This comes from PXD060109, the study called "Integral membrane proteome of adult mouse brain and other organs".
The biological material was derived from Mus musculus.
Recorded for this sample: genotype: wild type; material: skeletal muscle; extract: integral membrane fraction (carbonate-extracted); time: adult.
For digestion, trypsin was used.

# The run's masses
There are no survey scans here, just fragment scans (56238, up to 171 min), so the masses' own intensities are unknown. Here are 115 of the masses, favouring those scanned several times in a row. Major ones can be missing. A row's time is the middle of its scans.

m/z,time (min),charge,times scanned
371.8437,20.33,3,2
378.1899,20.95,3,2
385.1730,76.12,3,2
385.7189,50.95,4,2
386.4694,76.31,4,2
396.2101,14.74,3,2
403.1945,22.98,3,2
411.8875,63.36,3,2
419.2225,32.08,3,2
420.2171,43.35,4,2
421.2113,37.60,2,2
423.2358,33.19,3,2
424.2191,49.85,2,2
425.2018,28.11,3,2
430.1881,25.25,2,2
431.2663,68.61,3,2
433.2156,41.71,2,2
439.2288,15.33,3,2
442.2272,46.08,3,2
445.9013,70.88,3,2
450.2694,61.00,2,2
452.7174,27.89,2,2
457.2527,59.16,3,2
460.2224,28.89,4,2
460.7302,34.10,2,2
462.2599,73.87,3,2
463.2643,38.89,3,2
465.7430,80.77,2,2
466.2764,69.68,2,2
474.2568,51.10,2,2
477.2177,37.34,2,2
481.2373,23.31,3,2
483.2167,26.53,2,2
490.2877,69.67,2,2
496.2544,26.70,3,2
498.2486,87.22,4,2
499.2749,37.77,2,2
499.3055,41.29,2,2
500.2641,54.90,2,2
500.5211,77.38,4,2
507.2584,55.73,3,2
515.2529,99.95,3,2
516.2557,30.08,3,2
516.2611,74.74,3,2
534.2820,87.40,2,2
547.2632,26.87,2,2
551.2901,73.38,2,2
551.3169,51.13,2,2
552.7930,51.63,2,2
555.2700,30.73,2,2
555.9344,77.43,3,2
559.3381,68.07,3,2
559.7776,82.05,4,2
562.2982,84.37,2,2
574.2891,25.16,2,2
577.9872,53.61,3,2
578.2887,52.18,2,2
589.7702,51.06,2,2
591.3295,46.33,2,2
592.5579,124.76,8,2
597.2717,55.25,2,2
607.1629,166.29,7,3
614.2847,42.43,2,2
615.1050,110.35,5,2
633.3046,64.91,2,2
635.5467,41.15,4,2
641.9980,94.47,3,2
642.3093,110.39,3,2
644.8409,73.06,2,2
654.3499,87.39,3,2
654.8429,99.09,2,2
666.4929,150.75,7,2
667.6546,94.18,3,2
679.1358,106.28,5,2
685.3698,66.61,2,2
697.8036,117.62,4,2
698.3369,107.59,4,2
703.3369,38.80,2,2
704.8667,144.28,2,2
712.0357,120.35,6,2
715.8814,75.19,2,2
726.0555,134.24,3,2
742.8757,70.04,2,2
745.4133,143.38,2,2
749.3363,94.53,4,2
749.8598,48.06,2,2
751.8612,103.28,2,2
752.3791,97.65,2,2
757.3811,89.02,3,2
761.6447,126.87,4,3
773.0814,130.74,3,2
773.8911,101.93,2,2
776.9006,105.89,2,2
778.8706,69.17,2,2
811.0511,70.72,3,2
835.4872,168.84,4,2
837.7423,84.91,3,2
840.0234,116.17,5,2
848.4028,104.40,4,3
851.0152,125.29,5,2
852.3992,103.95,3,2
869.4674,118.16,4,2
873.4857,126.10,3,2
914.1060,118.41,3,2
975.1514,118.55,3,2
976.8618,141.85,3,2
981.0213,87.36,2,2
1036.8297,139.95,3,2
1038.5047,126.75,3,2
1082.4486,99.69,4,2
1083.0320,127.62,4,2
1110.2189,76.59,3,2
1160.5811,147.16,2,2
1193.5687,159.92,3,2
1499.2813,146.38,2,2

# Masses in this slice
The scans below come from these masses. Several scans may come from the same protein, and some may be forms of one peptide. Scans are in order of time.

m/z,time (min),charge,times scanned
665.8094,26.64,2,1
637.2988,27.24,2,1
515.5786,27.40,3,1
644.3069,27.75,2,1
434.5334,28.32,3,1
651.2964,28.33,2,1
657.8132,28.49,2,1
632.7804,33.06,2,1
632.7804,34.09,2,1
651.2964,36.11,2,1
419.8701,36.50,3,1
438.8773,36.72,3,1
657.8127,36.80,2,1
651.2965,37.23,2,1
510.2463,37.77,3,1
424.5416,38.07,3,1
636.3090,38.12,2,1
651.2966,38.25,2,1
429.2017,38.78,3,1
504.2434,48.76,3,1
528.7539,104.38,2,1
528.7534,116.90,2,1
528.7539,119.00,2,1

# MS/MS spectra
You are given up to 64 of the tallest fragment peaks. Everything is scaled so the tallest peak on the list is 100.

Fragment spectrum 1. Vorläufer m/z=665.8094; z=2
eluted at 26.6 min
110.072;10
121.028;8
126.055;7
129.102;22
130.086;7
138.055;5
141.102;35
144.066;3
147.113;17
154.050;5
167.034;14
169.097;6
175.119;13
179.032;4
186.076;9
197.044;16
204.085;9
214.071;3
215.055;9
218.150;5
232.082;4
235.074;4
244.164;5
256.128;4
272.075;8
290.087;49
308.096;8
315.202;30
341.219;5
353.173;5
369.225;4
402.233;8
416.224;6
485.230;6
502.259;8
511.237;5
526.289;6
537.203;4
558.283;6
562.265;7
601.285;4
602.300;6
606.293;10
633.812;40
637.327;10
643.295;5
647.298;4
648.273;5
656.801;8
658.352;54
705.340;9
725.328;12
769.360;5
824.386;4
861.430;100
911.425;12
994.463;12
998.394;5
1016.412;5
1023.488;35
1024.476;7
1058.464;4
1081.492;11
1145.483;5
Annotated peaks: precursor-CH4SO^2 (633.812), y3 (315.202), y1-H2O (129.102), y1 (147.113), y8 (911.425), y9-CH4SO (994.463), y6 (725.328), y10-CH4SO (1081.492), b5 (606.293), y4 (402.233), precursor-H2O^2 (656.801), y5 (562.265), y1-NH3 (130.086), y10 (1145.483), b8 (1016.412), b6 (769.360), y2 (218.150), b8-H2O (998.394), b2-NH3 (256.128), y9 (1058.464), y7 (824.386)
Top hit: K(+57.02)SM(+15.99)SVYC(+57.02)SPAK
Confidence: moderate, 80%
Competing matches: (+57.02)-KSM(+15.99)SVYC(+57.02)SPAK [very low, 5%]
The peaks do not settle the modification site.

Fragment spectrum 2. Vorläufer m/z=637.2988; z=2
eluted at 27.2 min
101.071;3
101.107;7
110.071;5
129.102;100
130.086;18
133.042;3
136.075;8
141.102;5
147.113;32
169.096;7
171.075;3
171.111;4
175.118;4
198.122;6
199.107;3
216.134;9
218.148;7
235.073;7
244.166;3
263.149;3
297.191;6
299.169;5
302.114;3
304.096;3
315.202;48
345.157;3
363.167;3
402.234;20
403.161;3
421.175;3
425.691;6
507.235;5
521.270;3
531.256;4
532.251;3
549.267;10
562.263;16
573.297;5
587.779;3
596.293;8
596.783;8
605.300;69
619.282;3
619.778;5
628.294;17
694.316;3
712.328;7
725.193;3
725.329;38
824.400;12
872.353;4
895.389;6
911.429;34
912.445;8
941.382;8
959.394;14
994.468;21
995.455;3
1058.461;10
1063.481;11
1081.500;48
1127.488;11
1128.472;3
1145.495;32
Annotated peaks: y1-H2O (129.102), precursor-CH4SO^2 (605.300), y3 (315.202), y10-CH4SO (1081.500), y6 (725.329), y8 (911.429), y10 (1145.495), y1 (147.113), y9-CH4SO (994.468), y4 (402.234), y1-NH3 (130.086), precursor-H2O^2 (628.294), y5 (562.263), b8 (959.394), y7 (824.400), b10-CH4SO (1063.481), b10 (1127.488), y9 (1058.461), b5 (549.267), b2 (216.134), b8-H2O (941.382), immonium Y (136.075), int(SM(+15.99)) (235.073), a1 (101.107), b6 (712.328), int(PA) (169.096), y2 (218.148), b2-H2O (198.122), y3-H2O (297.191), b3-CH4SO (299.169), int(PA-CO) (141.102), b5-H2O (531.256), b7 (872.353), immonium C(cam) (133.042), b3 (363.167), b2-NH3 (199.107), b6-H2O (694.316), int(SM(+15.99)SV) (421.175), y10-NH3 (1128.472), b3-H2O (345.157)
Top hit: KSM(+15.99)SVYC(+57.02)SPAK
Confidence: very high, 99%
Competing matches: none close

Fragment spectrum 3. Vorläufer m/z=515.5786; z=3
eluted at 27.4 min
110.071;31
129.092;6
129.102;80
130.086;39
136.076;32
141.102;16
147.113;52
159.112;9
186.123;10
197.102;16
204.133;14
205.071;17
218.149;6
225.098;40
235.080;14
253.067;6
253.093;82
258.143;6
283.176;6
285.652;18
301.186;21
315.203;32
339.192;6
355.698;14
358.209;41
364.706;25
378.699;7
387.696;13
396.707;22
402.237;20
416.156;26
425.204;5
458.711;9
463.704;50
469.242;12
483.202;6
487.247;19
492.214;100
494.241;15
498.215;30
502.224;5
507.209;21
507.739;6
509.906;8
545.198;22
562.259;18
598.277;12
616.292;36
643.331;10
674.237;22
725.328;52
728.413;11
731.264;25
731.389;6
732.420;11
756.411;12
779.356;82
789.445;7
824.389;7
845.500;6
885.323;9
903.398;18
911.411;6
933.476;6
Against scan 2, the neutral mass is about 271.13 Da heavier. Shared peaks include that scan's y1, y2, y3, y4, y5, y6, y7 and y8.
Annotated peaks: y1-H2O (129.102), y6 (725.328), y1 (147.113), y1-NH3 (130.086), b5-H2O (616.292), y3 (315.203), immonium Y (136.076), int(C(+57.02)SPA) (416.156), y4 (402.237), y5 (562.259), precursor-CH4SO^3 (494.241), precursor-NH3^3 (509.906), y7 (824.389), y2 (218.149), y8 (911.411), y11^3 (425.204)
Top hit: DRKSM(+15.99)SVYC(+57.02)SPAK
Confidence: very high, 99%
Competing matches: none close

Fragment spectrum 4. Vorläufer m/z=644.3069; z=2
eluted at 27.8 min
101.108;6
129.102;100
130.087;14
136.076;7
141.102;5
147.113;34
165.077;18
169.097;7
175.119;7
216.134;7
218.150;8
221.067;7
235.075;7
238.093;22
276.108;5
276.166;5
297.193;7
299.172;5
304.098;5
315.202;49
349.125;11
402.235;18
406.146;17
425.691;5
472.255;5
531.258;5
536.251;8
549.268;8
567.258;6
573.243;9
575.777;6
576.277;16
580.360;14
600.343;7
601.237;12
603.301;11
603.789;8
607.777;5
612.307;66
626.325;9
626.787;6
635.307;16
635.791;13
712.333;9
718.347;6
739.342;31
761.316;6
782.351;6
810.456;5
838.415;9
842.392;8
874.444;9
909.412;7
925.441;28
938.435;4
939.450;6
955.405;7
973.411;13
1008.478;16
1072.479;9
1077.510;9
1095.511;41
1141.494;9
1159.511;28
Against scan 2, this peptide measures about 14.02 Da heavier. Shared peaks include scan 2's b2, b5, b6, y1, y2, y3 and y4. Shifted by that mass: that scan's b8 to 973.411, b10 to 1141.494, y5 to 576.277, y6 to 739.342, y7 to 838.415.
Annotated peaks: y1-H2O (129.102), precursor-CH4SO^2 (612.307), y3 (315.202), y10-CH4SO (1095.511), y1 (147.113), y6 (739.342), y10 (1159.511), y8 (925.441), y4 (402.235), precursor-H2O^2 (635.307), y9-CH4SO (1008.478), y5 (576.277), y1-NH3 (130.087), b8 (973.411), precursor-NH3^2 (635.791), b10 (1141.494), y7 (838.415), b6 (712.333), y9 (1072.479), y2 (218.150), b5 (549.268), immonium Y (136.076), b8-H2O (955.405), y3-H2O (297.193), b8-CH4SO (909.412), b2 (216.134), a1 (101.108), b5-H2O (531.258), b3-CH4SO (299.172)
Top hit: KSM(+15.99)SVYC(+71.04)SPAK
Confidence: high, 90%
Competing matches: none close

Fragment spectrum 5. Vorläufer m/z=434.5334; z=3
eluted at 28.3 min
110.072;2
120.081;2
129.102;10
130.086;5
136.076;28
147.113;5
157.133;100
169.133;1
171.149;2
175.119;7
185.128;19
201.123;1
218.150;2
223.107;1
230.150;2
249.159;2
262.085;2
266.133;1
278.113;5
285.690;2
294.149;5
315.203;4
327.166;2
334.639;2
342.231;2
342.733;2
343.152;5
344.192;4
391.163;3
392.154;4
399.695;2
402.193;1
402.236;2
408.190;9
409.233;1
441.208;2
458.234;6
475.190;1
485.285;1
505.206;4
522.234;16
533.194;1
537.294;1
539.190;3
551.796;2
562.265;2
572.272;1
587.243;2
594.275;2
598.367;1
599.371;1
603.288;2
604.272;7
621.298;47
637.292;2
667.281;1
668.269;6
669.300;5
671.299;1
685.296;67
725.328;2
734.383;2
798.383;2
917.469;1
Annotated peaks: immonium Y (136.076), y1-H2O (129.102), y1 (147.113), y1-NH3 (130.086), y3 (315.203), b3 (391.163), y6 (725.328), y5 (562.265), y2 (218.150), b3-CH4SO (327.166), y4 (402.236), y10^2 (587.243), y2-NH3 (201.123)
Top hit: KS(+27.99)M(+15.99)SVYC(+57.02)SPAK
Confidence: very low, 15%
Competing matches: K(+27.99)SM(+15.99)SVYC(+57.02)SPAK [very low, 15%]; (+27.99)-KSM(+15.99)SVYC(+57.02)SPAK [very low, 10%]
The peaks do not settle the modification site.

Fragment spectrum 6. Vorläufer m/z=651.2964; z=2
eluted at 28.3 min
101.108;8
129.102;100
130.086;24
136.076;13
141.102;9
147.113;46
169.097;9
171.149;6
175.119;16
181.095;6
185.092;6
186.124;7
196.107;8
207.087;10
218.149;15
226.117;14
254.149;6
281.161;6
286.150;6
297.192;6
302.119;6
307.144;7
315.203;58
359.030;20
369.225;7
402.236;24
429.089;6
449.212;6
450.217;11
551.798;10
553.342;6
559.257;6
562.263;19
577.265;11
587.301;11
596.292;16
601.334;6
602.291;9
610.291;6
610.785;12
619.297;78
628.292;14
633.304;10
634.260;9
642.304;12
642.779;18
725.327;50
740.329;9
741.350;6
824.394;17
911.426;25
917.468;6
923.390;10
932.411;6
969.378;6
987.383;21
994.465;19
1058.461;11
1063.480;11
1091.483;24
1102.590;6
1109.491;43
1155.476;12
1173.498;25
Against scan 2, this peptide measures about 28.00 Da heavier. Recurring here: that scan's y2, y3, y4, y5, y6, y7, y8 and y9. Moved by the same mass: scan 2's b5 to 577.265, b6 to 740.329, b8 to 987.383, b10 to 1155.476, y10 to 1173.498.
Annotated peaks: y1-H2O (129.102), precursor-CH4SO^2 (619.297), y3 (315.203), y6 (725.327), y1 (147.113), y10-CH4SO (1109.491), y8 (911.426), y10 (1173.498), y4 (402.236), y1-NH3 (130.086), b10-CH4SO (1091.483), b8 (987.383), y5 (562.263), y9-CH4SO (994.465), precursor-NH3^2 (642.779), y7 (824.394), y2 (218.149), b2-H2O (226.117), immonium Y (136.076), b10 (1155.476), y9 (1058.461), b5 (577.265), b8-CH4SO (923.390), int(PA) (169.097), b6 (740.329), int(PA-CO) (141.102), a1 (101.108), y3-H2O (297.192), int(SP) (185.092), b8-H2O (969.378), b5-H2O (559.257)
Top hit: KS(+27.99)M(+15.99)SVYC(+57.02)SPAK
Confidence: high, 85%
Competing matches: none close

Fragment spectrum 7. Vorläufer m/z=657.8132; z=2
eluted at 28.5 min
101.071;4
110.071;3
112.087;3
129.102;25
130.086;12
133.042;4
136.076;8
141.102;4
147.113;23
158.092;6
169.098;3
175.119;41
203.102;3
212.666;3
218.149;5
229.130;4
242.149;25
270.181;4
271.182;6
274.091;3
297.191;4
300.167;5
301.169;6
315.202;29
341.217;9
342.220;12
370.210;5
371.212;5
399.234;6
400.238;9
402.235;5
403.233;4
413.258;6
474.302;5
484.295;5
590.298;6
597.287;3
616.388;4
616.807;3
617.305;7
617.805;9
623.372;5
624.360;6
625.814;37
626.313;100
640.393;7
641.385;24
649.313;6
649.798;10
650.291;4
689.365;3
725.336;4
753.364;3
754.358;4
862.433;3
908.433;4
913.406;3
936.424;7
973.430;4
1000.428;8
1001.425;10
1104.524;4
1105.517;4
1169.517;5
Compared with scan 2, this peptide measures about 41.03 Da heavier. The peaks in common include that scan's y1, y2, y3, y4 and y6. Moved by the same mass: scan 2's b5 to 590.298, b6 to 753.364, b8 to 1000.428.
Annotated peaks: y3 (315.202), y1-H2O (129.102), y1 (147.113), y1-NH3 (130.086), immonium Y (136.076), b8 (1000.428), b5 (590.298), y4 (402.235), y2 (218.149), y10-NH3 (1169.517), immonium C(cam) (133.042), y3-H2O (297.191), y6 (725.336), b7 (913.406), b6 (753.364)
Top hit: KSM(+57.02)SVYC(+57.02)SPAK
Confidence: low, 60%
Competing matches: K(+57.02)SMSVYC(+57.02)SPAK [very low, 15%]
The peaks do not settle the modification site.

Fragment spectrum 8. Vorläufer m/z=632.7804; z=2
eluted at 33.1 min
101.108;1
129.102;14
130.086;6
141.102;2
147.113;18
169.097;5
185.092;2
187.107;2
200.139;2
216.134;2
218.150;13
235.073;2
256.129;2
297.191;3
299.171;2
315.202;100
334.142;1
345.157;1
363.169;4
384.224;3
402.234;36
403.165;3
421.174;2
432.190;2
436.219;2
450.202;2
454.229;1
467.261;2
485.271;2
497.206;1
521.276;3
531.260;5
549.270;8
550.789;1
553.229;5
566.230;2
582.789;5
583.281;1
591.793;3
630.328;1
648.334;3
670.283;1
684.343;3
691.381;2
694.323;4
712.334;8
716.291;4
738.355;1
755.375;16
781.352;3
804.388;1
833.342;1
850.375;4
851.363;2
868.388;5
Relative to scan 2, this peptide measures about 9.04 Da lighter. Recurring here: scan 2's b2, b3, b5, b6, y1, y2, y3 and y4. Shifted by that mass: scan 2's y5 to 553.229, y6 to 716.291.
Annotated peaks: y3 (315.202), y4 (402.234), y1 (147.113), y1-H2O (129.102), y2 (218.150), b6 (712.334), b5 (549.270), y1-NH3 (130.086), y5 (553.229), int(PA) (169.097), b5-H2O (531.260), y6 (716.291), b6-H2O (694.323), b3 (363.169), y4-H2O (384.224), a5 (521.276), y3-H2O (297.191), a6 (684.343), b6-CH4SO (648.334), b5-CH4SO (485.271), int(SM(+15.99)) (235.073), int(PA-CO) (141.102), int(SPA) (256.129), int(SP) (185.092), y2-H2O (200.139), b3-CH4SO (299.171), int(SM(+15.99)SV) (421.174), b4-H2O (432.190), b2 (216.134), b4 (450.202), int(SV) (187.107), int(M(+15.99)SV) (334.142), b3-H2O (345.157), a1 (101.108), int(M(+15.99)SVY) (497.206)
Top hit: KSM(+15.99)SVYC(+47.98)SPAK
Confidence: high, 90%
Competing matches: none close

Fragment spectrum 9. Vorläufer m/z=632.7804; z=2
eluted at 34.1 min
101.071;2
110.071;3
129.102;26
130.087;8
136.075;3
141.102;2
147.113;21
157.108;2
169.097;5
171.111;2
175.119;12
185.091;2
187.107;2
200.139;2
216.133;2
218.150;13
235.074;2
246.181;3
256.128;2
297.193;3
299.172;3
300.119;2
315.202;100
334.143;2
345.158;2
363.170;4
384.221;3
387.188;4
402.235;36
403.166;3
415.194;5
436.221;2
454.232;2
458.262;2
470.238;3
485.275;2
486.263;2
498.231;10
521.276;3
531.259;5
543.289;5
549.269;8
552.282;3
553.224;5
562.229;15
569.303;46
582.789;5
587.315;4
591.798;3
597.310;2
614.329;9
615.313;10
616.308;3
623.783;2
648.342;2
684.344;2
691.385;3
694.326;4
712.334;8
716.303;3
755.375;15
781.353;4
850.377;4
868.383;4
Same precursor as scan 8. Shared peaks include that scan's b3, b5, b6, y1, y2, y3, y4 and y5.
Annotated peaks: y3 (315.202), y4 (402.235), y1-H2O (129.102), y1 (147.113), y2 (218.150), b6 (712.334), y1-NH3 (130.087), b5 (549.269), b5-H2O (531.259), int(PA) (169.097), y5 (553.224), b3 (363.170), b6-H2O (694.326), y4-H2O (384.221), immonium Y (136.075), b3-CH4SO (299.172), a5 (521.276), y3-H2O (297.193), int(SM(+15.99)) (235.074), int(PA-CO) (141.102), b2 (216.133), b3-H2O (345.158), y2-H2O (200.139), int(M(+15.99)SV) (334.143), b5-CH4SO (485.275), int(SP) (185.091), int(SPA) (256.128), int(SV) (187.107)
Top hit: KSM(+15.99)SVYC(+47.98)SPAK
Confidence: high, 90%
Competing matches: none close

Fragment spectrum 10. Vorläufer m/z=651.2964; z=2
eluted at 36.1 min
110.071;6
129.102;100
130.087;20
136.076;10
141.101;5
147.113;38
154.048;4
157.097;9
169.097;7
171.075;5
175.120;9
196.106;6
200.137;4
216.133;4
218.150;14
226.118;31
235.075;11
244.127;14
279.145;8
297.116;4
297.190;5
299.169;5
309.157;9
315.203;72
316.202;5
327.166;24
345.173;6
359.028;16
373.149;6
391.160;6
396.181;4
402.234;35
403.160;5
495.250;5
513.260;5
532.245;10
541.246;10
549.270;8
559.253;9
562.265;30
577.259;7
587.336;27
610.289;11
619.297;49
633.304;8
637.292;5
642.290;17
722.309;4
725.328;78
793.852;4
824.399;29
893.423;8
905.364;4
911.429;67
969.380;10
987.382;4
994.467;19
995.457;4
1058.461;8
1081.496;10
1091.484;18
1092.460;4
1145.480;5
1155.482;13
Same precursor as scan 6, but 8 min later. A modification may sit on another residue here, which would move the fragments between the two sites. Recurring here: that scan's y2, y3, y4, y5, y6, y7, y8 and y9.
Annotated peaks: a1 (129.102), y6 (725.328), y3 (315.203), y8 (911.429), precursor-CH4SO^2 (619.297), y1 (147.113), y4 (402.234), b2-H2O (226.118), y5 (562.265), y7 (824.399), b3-CH4SO (327.166), y1-NH3 (130.087), y9-CH4SO (994.467), b10-CH4SO (1091.484), precursor-H2O^2 (642.290), b2 (244.127), y2 (218.150), b10 (1155.482), int(SM(+15.99)) (235.075), y10-CH4SO (1081.496), b8-H2O (969.380), immonium Y (136.076), b1 (157.097), b5-H2O (559.253), a5 (549.270), y9 (1058.461), y8-H2O (893.423), int(PA) (169.097), b5 (577.259), b3-H2O (373.149), b3 (391.160), int(PA-CO) (141.101), y3-H2O (297.190), a2 (216.133), b8 (987.382), y2-H2O (200.137)
Top hit: (+27.99)-KSM(+15.99)SVYC(+57.02)SPAK
Confidence: high, 90%
Competing matches: none close

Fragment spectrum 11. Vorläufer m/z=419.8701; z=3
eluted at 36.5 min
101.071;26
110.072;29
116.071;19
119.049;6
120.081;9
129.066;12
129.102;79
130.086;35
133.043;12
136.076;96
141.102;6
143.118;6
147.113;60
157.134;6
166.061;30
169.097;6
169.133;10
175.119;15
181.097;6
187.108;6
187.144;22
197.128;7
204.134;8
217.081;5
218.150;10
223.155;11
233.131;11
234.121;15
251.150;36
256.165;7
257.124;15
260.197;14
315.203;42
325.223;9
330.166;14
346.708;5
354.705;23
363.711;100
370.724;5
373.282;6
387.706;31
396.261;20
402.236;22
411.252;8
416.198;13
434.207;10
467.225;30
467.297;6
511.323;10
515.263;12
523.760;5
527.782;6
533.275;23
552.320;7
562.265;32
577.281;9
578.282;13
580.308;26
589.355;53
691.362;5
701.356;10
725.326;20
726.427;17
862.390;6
Relative to scan 2, this peptide measures about 15.99 Da lighter. Recurring here: scan 2's y1, y2, y3, y4, y5 and y6. Moved by the same mass: scan 2's b5 to 533.275.
Annotated peaks: immonium Y (136.076), y1-H2O (129.102), y1 (147.113), y3 (315.203), y1-NH3 (130.086), y5 (562.265), b5 (533.275), y4 (402.236), y6 (725.326), b4-H2O (416.198), immonium C(cam) (133.043), b5-H2O (515.263), y2 (218.150), b4 (434.207)
Top hit: KSMSVYC(+57.02)SPAK
Confidence: very high, 99%
Competing matches: none close

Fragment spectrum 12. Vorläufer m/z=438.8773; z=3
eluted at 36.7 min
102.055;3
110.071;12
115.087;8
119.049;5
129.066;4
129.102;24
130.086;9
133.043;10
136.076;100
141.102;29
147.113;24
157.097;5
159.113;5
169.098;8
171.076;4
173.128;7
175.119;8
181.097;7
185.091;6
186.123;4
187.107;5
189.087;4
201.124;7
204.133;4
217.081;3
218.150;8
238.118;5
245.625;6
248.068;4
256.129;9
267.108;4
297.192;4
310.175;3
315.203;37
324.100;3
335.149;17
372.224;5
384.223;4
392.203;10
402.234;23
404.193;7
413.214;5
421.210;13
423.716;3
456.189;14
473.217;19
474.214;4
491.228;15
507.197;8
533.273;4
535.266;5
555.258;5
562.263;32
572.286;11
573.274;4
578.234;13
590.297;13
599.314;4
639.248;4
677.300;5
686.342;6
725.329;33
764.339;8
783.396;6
Compared with scan 11, this peptide measures about 57.02 Da heavier. Shared peaks include scan 11's y1, y2, y3, y4, y5 and y6. Moved by the same mass: that scan's b4 to 491.228, b5 to 590.297.
Annotated peaks: immonium Y (136.076), y3 (315.203), y6 (725.329), y5 (562.263), int(PA-CO) (141.102), y1 (147.113), y1-H2O (129.102), y4 (402.234), b4-H2O (473.217), b4 (491.228), b5 (590.297), b5-H2O (572.286), immonium C(cam) (133.043), y1-NH3 (130.086), b2-NH3 (256.129), int(PA) (169.098), y2 (218.150), y2-NH3 (201.124), b3 (404.193), int(SP) (185.091), int(SV) (187.107), int(SP-CO) (157.097), int(SV-CO) (159.113), b5-NH3 (573.274), b1 (186.123), y3-H2O (297.192), y4-H2O (384.223), int(C(+57.02)S) (248.068), int(YC(+57.02)) (324.100)
Top hit: (+57.02)-KSMSVYC(+57.02)SPAK
Confidence: low, 60%
Competing matches: K(+57.02)SMSVYC(+57.02)SPAK [very low, 30%]
The peaks do not settle the modification site.

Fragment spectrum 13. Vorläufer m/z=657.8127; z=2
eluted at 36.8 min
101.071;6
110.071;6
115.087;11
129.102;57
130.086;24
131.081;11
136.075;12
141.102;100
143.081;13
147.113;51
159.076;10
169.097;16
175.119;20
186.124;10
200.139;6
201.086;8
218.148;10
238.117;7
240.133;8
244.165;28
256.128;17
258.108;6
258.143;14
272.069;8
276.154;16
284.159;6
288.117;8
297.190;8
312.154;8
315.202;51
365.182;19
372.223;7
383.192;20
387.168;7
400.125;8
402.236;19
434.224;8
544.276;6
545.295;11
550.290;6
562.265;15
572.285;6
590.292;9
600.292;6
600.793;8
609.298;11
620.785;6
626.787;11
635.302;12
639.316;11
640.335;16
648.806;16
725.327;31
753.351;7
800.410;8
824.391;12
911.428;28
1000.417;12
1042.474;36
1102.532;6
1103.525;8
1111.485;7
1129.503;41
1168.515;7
Compared with scan 11, this peptide measures about 57.02 Da heavier. Shared peaks include that scan's y1, y2, y3, y4, y5 and y6. Shifted by that mass: that scan's b5 to 590.292.
Annotated peaks: int(PA-CO) (141.102), y1-H2O (129.102), y3 (315.202), y1 (147.113), y10 (1129.503), y9 (1042.474), y6 (725.327), y8 (911.428), y1-NH3 (130.086), y4 (402.236), b2-NH3 (256.128), int(PA) (169.097), precursor-H2O^2 (648.806), y5 (562.265), immonium Y (136.075), y7 (824.391), b8 (1000.417), b1 (186.124), y2 (218.148), b5 (590.292), y3-H2O (297.190), y10-H2O (1111.485), b6 (753.351), b10 (1168.515), b3-NH3 (387.168), b5-H2O (572.285), y2-H2O (200.139)
Top hit: (+57.02)-KSMSVYC(+57.02)SPAK
Confidence: low, 50%
Competing matches: K(+57.02)SMSVYC(+57.02)SPAK [low, 40%]
The peaks do not settle the modification site.

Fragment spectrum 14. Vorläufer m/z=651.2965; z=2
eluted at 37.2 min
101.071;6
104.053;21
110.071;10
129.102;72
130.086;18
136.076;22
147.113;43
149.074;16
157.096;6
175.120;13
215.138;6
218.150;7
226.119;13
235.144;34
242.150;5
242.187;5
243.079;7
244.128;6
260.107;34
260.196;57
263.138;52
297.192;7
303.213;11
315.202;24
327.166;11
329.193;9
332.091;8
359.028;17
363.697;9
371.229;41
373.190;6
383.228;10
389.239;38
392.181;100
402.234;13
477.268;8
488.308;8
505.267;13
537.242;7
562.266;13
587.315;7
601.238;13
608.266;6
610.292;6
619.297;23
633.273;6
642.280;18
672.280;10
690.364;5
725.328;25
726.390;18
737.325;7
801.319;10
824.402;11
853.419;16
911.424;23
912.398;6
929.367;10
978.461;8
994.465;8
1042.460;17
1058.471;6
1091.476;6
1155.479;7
Same precursor as scan 6, but 9 min later. A modification may sit on another residue here, which would move the fragments between the two sites. Shared peaks include scan 6's y2, y3, y4, y5, y6, y7, y8 and y9.
Annotated peaks: a1 (129.102), y1 (147.113), y6 (725.328), y3 (315.202), precursor-CH4SO^2 (619.297), y8 (911.424), immonium Y (136.076), immonium M (104.053), y1-NH3 (130.086), b2-H2O (226.119), y5 (562.266), y4 (402.234), b3-CH4SO (327.166), y7 (824.402), y9-CH4SO (994.465), y3-H2O (297.192), y2 (218.150), b10 (1155.479), b10-CH4SO (1091.476), b1 (157.096), b2 (244.128), y9 (1058.471)
Top hit: (+27.99)-KSM(+15.99)SVYC(+57.02)SPAK
Confidence: moderate, 70%
Competing matches: KS(+27.99)M(+15.99)SVYC(+57.02)SPAK [very low, 10%]; K(+27.99)SM(+15.99)SVYC(+57.02)SPAK [very low, 10%]
The peaks do not settle the modification site.

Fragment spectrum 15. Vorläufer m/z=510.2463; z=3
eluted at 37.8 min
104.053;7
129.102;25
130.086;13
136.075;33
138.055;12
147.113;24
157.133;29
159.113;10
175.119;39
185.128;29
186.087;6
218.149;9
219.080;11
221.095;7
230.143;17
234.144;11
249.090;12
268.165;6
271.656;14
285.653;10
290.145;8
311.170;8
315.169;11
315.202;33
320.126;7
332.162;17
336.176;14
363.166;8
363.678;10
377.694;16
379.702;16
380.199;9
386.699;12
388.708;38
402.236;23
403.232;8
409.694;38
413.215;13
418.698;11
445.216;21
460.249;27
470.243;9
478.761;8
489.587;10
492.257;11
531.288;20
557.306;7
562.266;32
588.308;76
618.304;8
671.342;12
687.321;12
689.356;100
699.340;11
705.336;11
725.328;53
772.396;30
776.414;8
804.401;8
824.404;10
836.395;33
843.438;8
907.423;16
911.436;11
Against scan 3, this peptide measures about 16.00 Da lighter. The peaks in common include that scan's y1, y2, y3, y4, y5, y6 and y7.
Annotated peaks: y6 (725.328), immonium Y (136.075), y3 (315.202), y5 (562.266), y1-H2O (129.102), y1 (147.113), y4 (402.236), y1-NH3 (130.086), b6-H2O (687.321), b6 (705.336), y8 (911.436), y7 (824.404), y2 (218.149), a7 (776.414), b7 (804.401), y6^2 (363.166), b5 (618.304), immonium M (104.053)
Top hit: DRKSMSVYC(+57.02)SPAK
Confidence: very high, 99%
Competing matches: none close

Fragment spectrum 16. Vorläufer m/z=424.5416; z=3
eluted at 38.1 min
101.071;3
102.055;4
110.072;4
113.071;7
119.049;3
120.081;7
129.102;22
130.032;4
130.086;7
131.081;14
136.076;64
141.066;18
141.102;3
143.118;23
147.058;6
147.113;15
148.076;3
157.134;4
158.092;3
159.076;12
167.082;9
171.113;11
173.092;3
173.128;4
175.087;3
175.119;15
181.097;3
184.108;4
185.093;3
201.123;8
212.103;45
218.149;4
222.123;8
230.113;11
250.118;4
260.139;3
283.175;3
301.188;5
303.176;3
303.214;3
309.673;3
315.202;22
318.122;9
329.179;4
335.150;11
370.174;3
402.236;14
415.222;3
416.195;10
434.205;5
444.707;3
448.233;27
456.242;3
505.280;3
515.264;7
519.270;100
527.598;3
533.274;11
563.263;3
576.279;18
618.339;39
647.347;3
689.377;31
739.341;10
Against scan 11, the neutral mass is about 14.01 Da heavier. Recurring here: scan 11's b4, b5, y1, y2, y3 and y4. Moved by the same mass: scan 11's y5 to 576.279, y6 to 739.341.
Annotated peaks: immonium Y (136.076), y1-H2O (129.102), y3 (315.202), y5 (576.279), y1 (147.113), y4 (402.236), b5 (533.274), b4-H2O (416.195), y6 (739.341), y2-NH3 (201.123), y1-NH3 (130.086), b5-H2O (515.264), b4 (434.205), y2 (218.149), a5 (505.280), y6^2 (370.174)
Top hit: KSMSVYC(+71.04)SPAK
Confidence: high, 90%
Competing matches: none close

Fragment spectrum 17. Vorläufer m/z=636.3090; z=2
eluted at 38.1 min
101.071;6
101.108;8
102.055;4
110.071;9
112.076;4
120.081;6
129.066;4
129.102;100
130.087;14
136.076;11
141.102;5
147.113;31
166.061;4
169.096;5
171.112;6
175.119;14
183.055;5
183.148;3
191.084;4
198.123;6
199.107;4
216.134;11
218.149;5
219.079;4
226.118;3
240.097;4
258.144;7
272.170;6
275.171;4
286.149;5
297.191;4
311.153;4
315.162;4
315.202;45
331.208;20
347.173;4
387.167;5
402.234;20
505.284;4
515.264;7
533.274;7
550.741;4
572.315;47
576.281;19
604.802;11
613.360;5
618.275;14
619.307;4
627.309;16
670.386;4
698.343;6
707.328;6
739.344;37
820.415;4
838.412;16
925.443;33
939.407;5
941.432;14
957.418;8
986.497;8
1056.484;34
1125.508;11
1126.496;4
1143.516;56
The same neutral mass as scan 16, at another charge and at about the same time. The peaks in common include scan 16's b5, y1, y2, y3, y4, y5 and y6.
Annotated peaks: y1-H2O (129.102), y10 (1143.516), y3 (315.202), y6 (739.344), y9 (1056.484), y8 (925.443), y1 (147.113), y4 (402.234), y5 (576.281), y7 (838.412), precursor-H2O^2 (627.309), y1-NH3 (130.087), immonium Y (136.076), b10 (1125.508), b2 (216.134), a1 (101.108), b8 (957.418), b5 (533.274), b5-H2O (515.264), b2-H2O (198.123), y2 (218.149), int(PA) (169.096), b8-H2O (939.407), int(PA-CO) (141.102), b3 (347.173), b2-NH3 (199.107), int(SM-CO) (191.084), y10-NH3 (1126.496), y3-H2O (297.191), int(SM) (219.079), a5 (505.284)
Top hit: KSMSVYC(+71.04)SPAK
Confidence: high, 90%
Competing matches: none close

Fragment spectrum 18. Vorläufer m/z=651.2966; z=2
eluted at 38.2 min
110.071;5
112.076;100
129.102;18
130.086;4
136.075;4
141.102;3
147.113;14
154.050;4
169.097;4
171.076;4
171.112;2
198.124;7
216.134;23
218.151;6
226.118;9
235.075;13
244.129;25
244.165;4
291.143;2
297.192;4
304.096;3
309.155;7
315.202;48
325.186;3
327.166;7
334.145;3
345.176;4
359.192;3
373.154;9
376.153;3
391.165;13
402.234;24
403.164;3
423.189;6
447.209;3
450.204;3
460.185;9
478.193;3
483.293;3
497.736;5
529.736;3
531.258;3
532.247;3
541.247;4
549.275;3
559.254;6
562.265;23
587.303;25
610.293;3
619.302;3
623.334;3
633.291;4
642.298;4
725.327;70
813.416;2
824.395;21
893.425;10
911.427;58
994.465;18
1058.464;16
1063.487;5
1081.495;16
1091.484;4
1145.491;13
The same precursor as scan 6, but 10 min later. A modification may sit on another residue here, which would move the fragments between the two sites. The peaks in common include that scan's y2, y3, y4, y5, y6, y7, y8 and y9.
Annotated peaks: y6 (725.327), y8 (911.427), y3 (315.202), b2 (244.129), y4 (402.234), a2 (216.134), y5 (562.265), y7 (824.395), a1 (129.102), y9-CH4SO (994.465), y9 (1058.464), y10-CH4SO (1081.495), y1 (147.113), y10 (1145.491), b3 (391.165), int(SM(+15.99)) (235.075), y8-H2O (893.425), b4-H2O (460.185), b3-H2O (373.154), b2-H2O (226.118), b3-CH4SO (327.166), y2 (218.151), b5-H2O (559.254), y9-CH4SO^2 (497.736), immonium Y (136.075), y1-NH3 (130.086), y3-H2O (297.192), b10-CH4SO (1091.484), int(PA) (169.097), b4 (478.193), int(M(+15.99)SV) (334.145), y8-H2O^2 (447.209), a4 (450.204), int(PA-CO) (141.102), y9^2 (529.736)
Top hit: K(+27.99)SM(+15.99)SVYC(+57.02)SPAK
Confidence: high, 85%
Competing matches: none close

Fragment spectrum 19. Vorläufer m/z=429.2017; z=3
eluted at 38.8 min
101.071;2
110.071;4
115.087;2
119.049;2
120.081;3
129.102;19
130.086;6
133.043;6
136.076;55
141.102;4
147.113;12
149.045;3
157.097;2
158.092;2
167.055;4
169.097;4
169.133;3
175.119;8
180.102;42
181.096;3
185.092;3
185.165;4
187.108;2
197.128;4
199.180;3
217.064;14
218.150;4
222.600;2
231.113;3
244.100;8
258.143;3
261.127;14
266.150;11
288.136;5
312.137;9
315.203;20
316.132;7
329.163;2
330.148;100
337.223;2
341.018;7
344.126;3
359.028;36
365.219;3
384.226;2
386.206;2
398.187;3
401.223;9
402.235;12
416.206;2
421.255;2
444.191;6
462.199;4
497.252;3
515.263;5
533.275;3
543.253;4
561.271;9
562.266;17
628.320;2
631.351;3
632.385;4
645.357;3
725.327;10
Annotated peaks: b3-NH3 (330.148), immonium Y (136.076), y3 (315.203), y1-H2O (129.102), y5 (562.266), y4 (402.235), y1 (147.113), y6 (725.327), b5 (561.271), y1-NH3 (130.086), b4-H2O (444.191), immonium C(cam) (133.043), y2 (218.150), int(PA-CO) (141.102), b4 (462.199), int(PA) (169.097), a5 (533.275), int(SP) (185.092), b4-H2O^2 (222.600), y4-H2O (384.226), int(SP-CO) (157.097), b3-H2O (329.163)
Top hit: KSMS(+27.99)VYC(+57.02)SPAK
Confidence: low, 50%
Competing matches: (+27.99)-KSMSVYC(+57.02)SPAK [very low, 20%]; K(+27.99)SMSVYC(+57.02)SPAK [very low, 15%]; KS(+27.99)MSVYC(+57.02)SPAK [very low, 5%]
The peaks do not settle the modification site.

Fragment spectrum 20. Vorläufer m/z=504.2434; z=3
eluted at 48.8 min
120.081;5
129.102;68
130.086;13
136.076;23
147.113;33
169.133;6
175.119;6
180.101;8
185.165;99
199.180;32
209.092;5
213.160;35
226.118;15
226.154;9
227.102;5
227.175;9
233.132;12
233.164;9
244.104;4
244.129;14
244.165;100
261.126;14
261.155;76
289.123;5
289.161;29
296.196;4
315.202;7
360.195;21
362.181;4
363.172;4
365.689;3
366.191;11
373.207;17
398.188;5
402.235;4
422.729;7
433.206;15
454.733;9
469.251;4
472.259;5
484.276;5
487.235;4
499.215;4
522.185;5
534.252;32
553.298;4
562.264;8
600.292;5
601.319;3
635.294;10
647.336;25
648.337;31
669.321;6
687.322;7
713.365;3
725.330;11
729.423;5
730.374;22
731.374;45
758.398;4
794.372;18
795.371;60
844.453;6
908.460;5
Annotated peaks: y1-H2O (129.102), y1 (147.113), immonium Y (136.076), y1-NH3 (130.086), y6 (725.330), y5 (562.264), y3 (315.202), b6 (687.322), b5 (600.292), b4 (469.251), y4 (402.235), y6^2 (363.172)
Top hit: D(-18.01)RKSMSVYC(+57.02)SPAK
Confidence: very low, 25%
Competing matches: DRKS(-18.01)MSVYC(+57.02)SPAK [very low, 10%]
The peaks do not settle the modification site.

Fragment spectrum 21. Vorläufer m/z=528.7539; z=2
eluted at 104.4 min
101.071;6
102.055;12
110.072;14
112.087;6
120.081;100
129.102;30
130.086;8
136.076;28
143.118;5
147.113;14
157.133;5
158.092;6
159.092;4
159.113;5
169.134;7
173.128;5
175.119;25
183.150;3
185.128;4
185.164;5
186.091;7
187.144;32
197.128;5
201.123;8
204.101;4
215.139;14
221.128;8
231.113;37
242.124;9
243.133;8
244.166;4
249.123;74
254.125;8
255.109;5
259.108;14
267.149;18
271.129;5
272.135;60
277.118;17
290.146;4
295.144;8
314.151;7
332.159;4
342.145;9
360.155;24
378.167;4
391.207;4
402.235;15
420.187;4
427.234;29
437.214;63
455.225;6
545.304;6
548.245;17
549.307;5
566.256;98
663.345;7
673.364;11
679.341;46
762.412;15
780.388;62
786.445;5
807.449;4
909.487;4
Annotated peaks: immonium F (120.081), y4 (566.256), a2 (249.123), y3 (437.214), y6 (780.388), y2-H2O (272.135), y5 (679.341), int(TL-CO) (187.144), y1 (175.119), b3-H2O (360.155), y4-H2O (548.245), b2 (277.118), int(TL) (215.139), b2-H2O (259.108), a1 (102.055), int(LE) (243.133), y7-H2O^2 (455.225), immonium R-NH3 (112.087), y1-NH3 (158.092), int(TL-H2O) (197.128), y2 (290.146), b3 (378.167), y3-NH3 (420.187)
Top hit: EFTLEFS(+27.99)R
Confidence: high, 90%
Competing matches: none close

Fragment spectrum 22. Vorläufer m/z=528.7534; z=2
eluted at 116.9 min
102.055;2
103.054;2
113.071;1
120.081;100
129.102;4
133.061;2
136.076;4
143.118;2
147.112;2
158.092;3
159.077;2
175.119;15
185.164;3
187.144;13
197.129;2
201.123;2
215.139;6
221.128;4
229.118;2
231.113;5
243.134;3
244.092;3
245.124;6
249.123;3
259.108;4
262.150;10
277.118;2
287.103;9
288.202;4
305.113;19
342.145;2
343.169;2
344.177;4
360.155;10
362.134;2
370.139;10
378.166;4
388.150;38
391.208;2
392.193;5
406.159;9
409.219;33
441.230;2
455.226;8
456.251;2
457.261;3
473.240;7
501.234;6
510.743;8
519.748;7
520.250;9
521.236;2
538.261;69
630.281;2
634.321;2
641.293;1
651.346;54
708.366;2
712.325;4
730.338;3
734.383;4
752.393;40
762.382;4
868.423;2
Annotated peaks: immonium F (120.081), y4 (538.261), y5 (651.346), y6 (752.393), b3-H2O (388.150), y3 (409.219), b2 (305.113), y1 (175.119), int(TL-CO) (187.144), y2 (262.150), y4-H2O (520.250), b2-H2O (287.103), b3 (406.159), precursor-H2O^2 (519.748), b4-H2O (501.234), y2-NH3 (245.124), int(TL) (215.139), int(FT-H2O) (231.113), y3-NH3 (392.193), int(FT-CO) (221.128), y6-H2O (734.383), a3 (378.166), int(LE) (243.134), y1-NH3 (158.092), int(FT) (249.123), y4-NH3 (521.236), a2 (277.118), y7-H2O^2 (441.230), immonium E (102.055), y3-H2O (391.208), int(TL-H2O) (197.129), b5-H2O (630.281), y5-NH3 (634.321)
Top hit: (+27.99)-EFTLEFSR
Confidence: high, 85%
Competing matches: none close

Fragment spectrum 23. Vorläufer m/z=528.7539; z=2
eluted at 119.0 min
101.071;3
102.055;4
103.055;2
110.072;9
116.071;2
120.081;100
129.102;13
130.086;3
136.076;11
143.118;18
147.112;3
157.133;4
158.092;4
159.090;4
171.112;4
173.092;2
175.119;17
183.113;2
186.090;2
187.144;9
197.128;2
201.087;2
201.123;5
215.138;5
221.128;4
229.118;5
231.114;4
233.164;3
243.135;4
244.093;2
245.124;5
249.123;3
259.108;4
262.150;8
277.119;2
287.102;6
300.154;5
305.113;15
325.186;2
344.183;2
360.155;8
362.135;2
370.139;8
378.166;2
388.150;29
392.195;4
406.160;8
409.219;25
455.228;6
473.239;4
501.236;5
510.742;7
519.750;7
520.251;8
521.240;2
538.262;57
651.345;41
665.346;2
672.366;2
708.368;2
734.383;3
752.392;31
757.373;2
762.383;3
Same precursor as scan 22, but 2 min later. The peaks in common include that scan's b2, b3, y1, y2, y3, y4, y5 and y6.
Annotated peaks: immonium F (120.081), y4 (538.262), y5 (651.345), y6 (752.392), b3-H2O (388.150), y3 (409.219), y1 (175.119), b2 (305.113), int(TL-CO) (187.144), y4-H2O (520.251), b3 (406.160), y2 (262.150), precursor-H2O^2 (519.750), b2-H2O (287.102), y2-NH3 (245.124), int(TL) (215.138), b4-H2O (501.236), y1-NH3 (158.092), immonium E (102.055), int(FT-H2O) (231.114), int(FT-CO) (221.128), y3-NH3 (392.195), int(LE) (243.135), int(FT) (249.123), y6-H2O (734.383), int(TL-H2O) (197.128), y4-NH3 (521.240), a3 (378.166), a2 (277.119), int(TLE) (344.183)
Top hit: (+27.99)-EFTLEFSR
Confidence: high, 85%
Competing matches: none close

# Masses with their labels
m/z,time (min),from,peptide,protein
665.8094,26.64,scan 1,K(+57.02)SM(+15.99)SVYC(+57.02)SPAK (site uncertain),Atp2a1
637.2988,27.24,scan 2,KSM(+15.99)SVYC(+57.02)SPAK,Atp2a1
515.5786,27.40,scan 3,DRKSM(+15.99)SVYC(+57.02)SPAK,Atp2a1
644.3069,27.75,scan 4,KSM(+15.99)SVYC(+71.04)SPAK,Atp2a1
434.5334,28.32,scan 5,KS(+27.99)M(+15.99)SVYC(+57.02)SPAK (only a guess),"Atp2a1, if the peptide is right"
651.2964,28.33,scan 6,KS(+27.99)M(+15.99)SVYC(+57.02)SPAK,Atp2a1
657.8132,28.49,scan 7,KSM(+57.02)SVYC(+57.02)SPAK (uncertain),"Atp2a1, if the peptide is right"
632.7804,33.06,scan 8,KSM(+15.99)SVYC(+47.98)SPAK,Atp2a1
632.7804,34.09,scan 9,KSM(+15.99)SVYC(+47.98)SPAK,Atp2a1
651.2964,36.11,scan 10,(+27.99)-KSM(+15.99)SVYC(+57.02)SPAK,Atp2a1
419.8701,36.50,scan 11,KSMSVYC(+57.02)SPAK,Atp2a1
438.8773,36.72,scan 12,(+57.02)-KSMSVYC(+57.02)SPAK (site uncertain),Atp2a1
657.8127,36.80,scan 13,(+57.02)-KSMSVYC(+57.02)SPAK (site uncertain),Atp2a1
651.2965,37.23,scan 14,(+27.99)-KSM(+15.99)SVYC(+57.02)SPAK (site uncertain),Atp2a1
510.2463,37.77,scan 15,DRKSMSVYC(+57.02)SPAK,Atp2a1
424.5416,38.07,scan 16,KSMSVYC(+71.04)SPAK,Atp2a1
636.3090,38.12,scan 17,KSMSVYC(+71.04)SPAK,Atp2a1
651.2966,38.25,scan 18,K(+27.99)SM(+15.99)SVYC(+57.02)SPAK,Atp2a1
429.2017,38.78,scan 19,KSMS(+27.99)VYC(+57.02)SPAK (site uncertain),Atp2a1
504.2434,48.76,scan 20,D(-18.01)RKSMSVYC(+57.02)SPAK (only a guess),"Atp2a1, if the peptide is right"
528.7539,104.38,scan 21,EFTLEFS(+27.99)R,Atp2a1 (or a close relative)
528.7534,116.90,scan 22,(+27.99)-EFTLEFSR,Atp2a1 (or a close relative)
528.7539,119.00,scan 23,(+27.99)-EFTLEFSR,Atp2a1 (or a close relative)

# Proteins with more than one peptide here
- Scans 1, 2, 3, 4, 6, 8, 9, 10, 11, 12, 13, 14, 15, 16, 17, 18, 19, 21, 22 and 23: 3 peptides of Sarcoplasmic/endoplasmic reticulum calcium ATPase 1 (Atp2a1, Q8R429). These scans cover residues 482-502 of its 994 residues. 1 of the peptides could also come from a close relative. Scans 5, 7 and 20 may belong here too.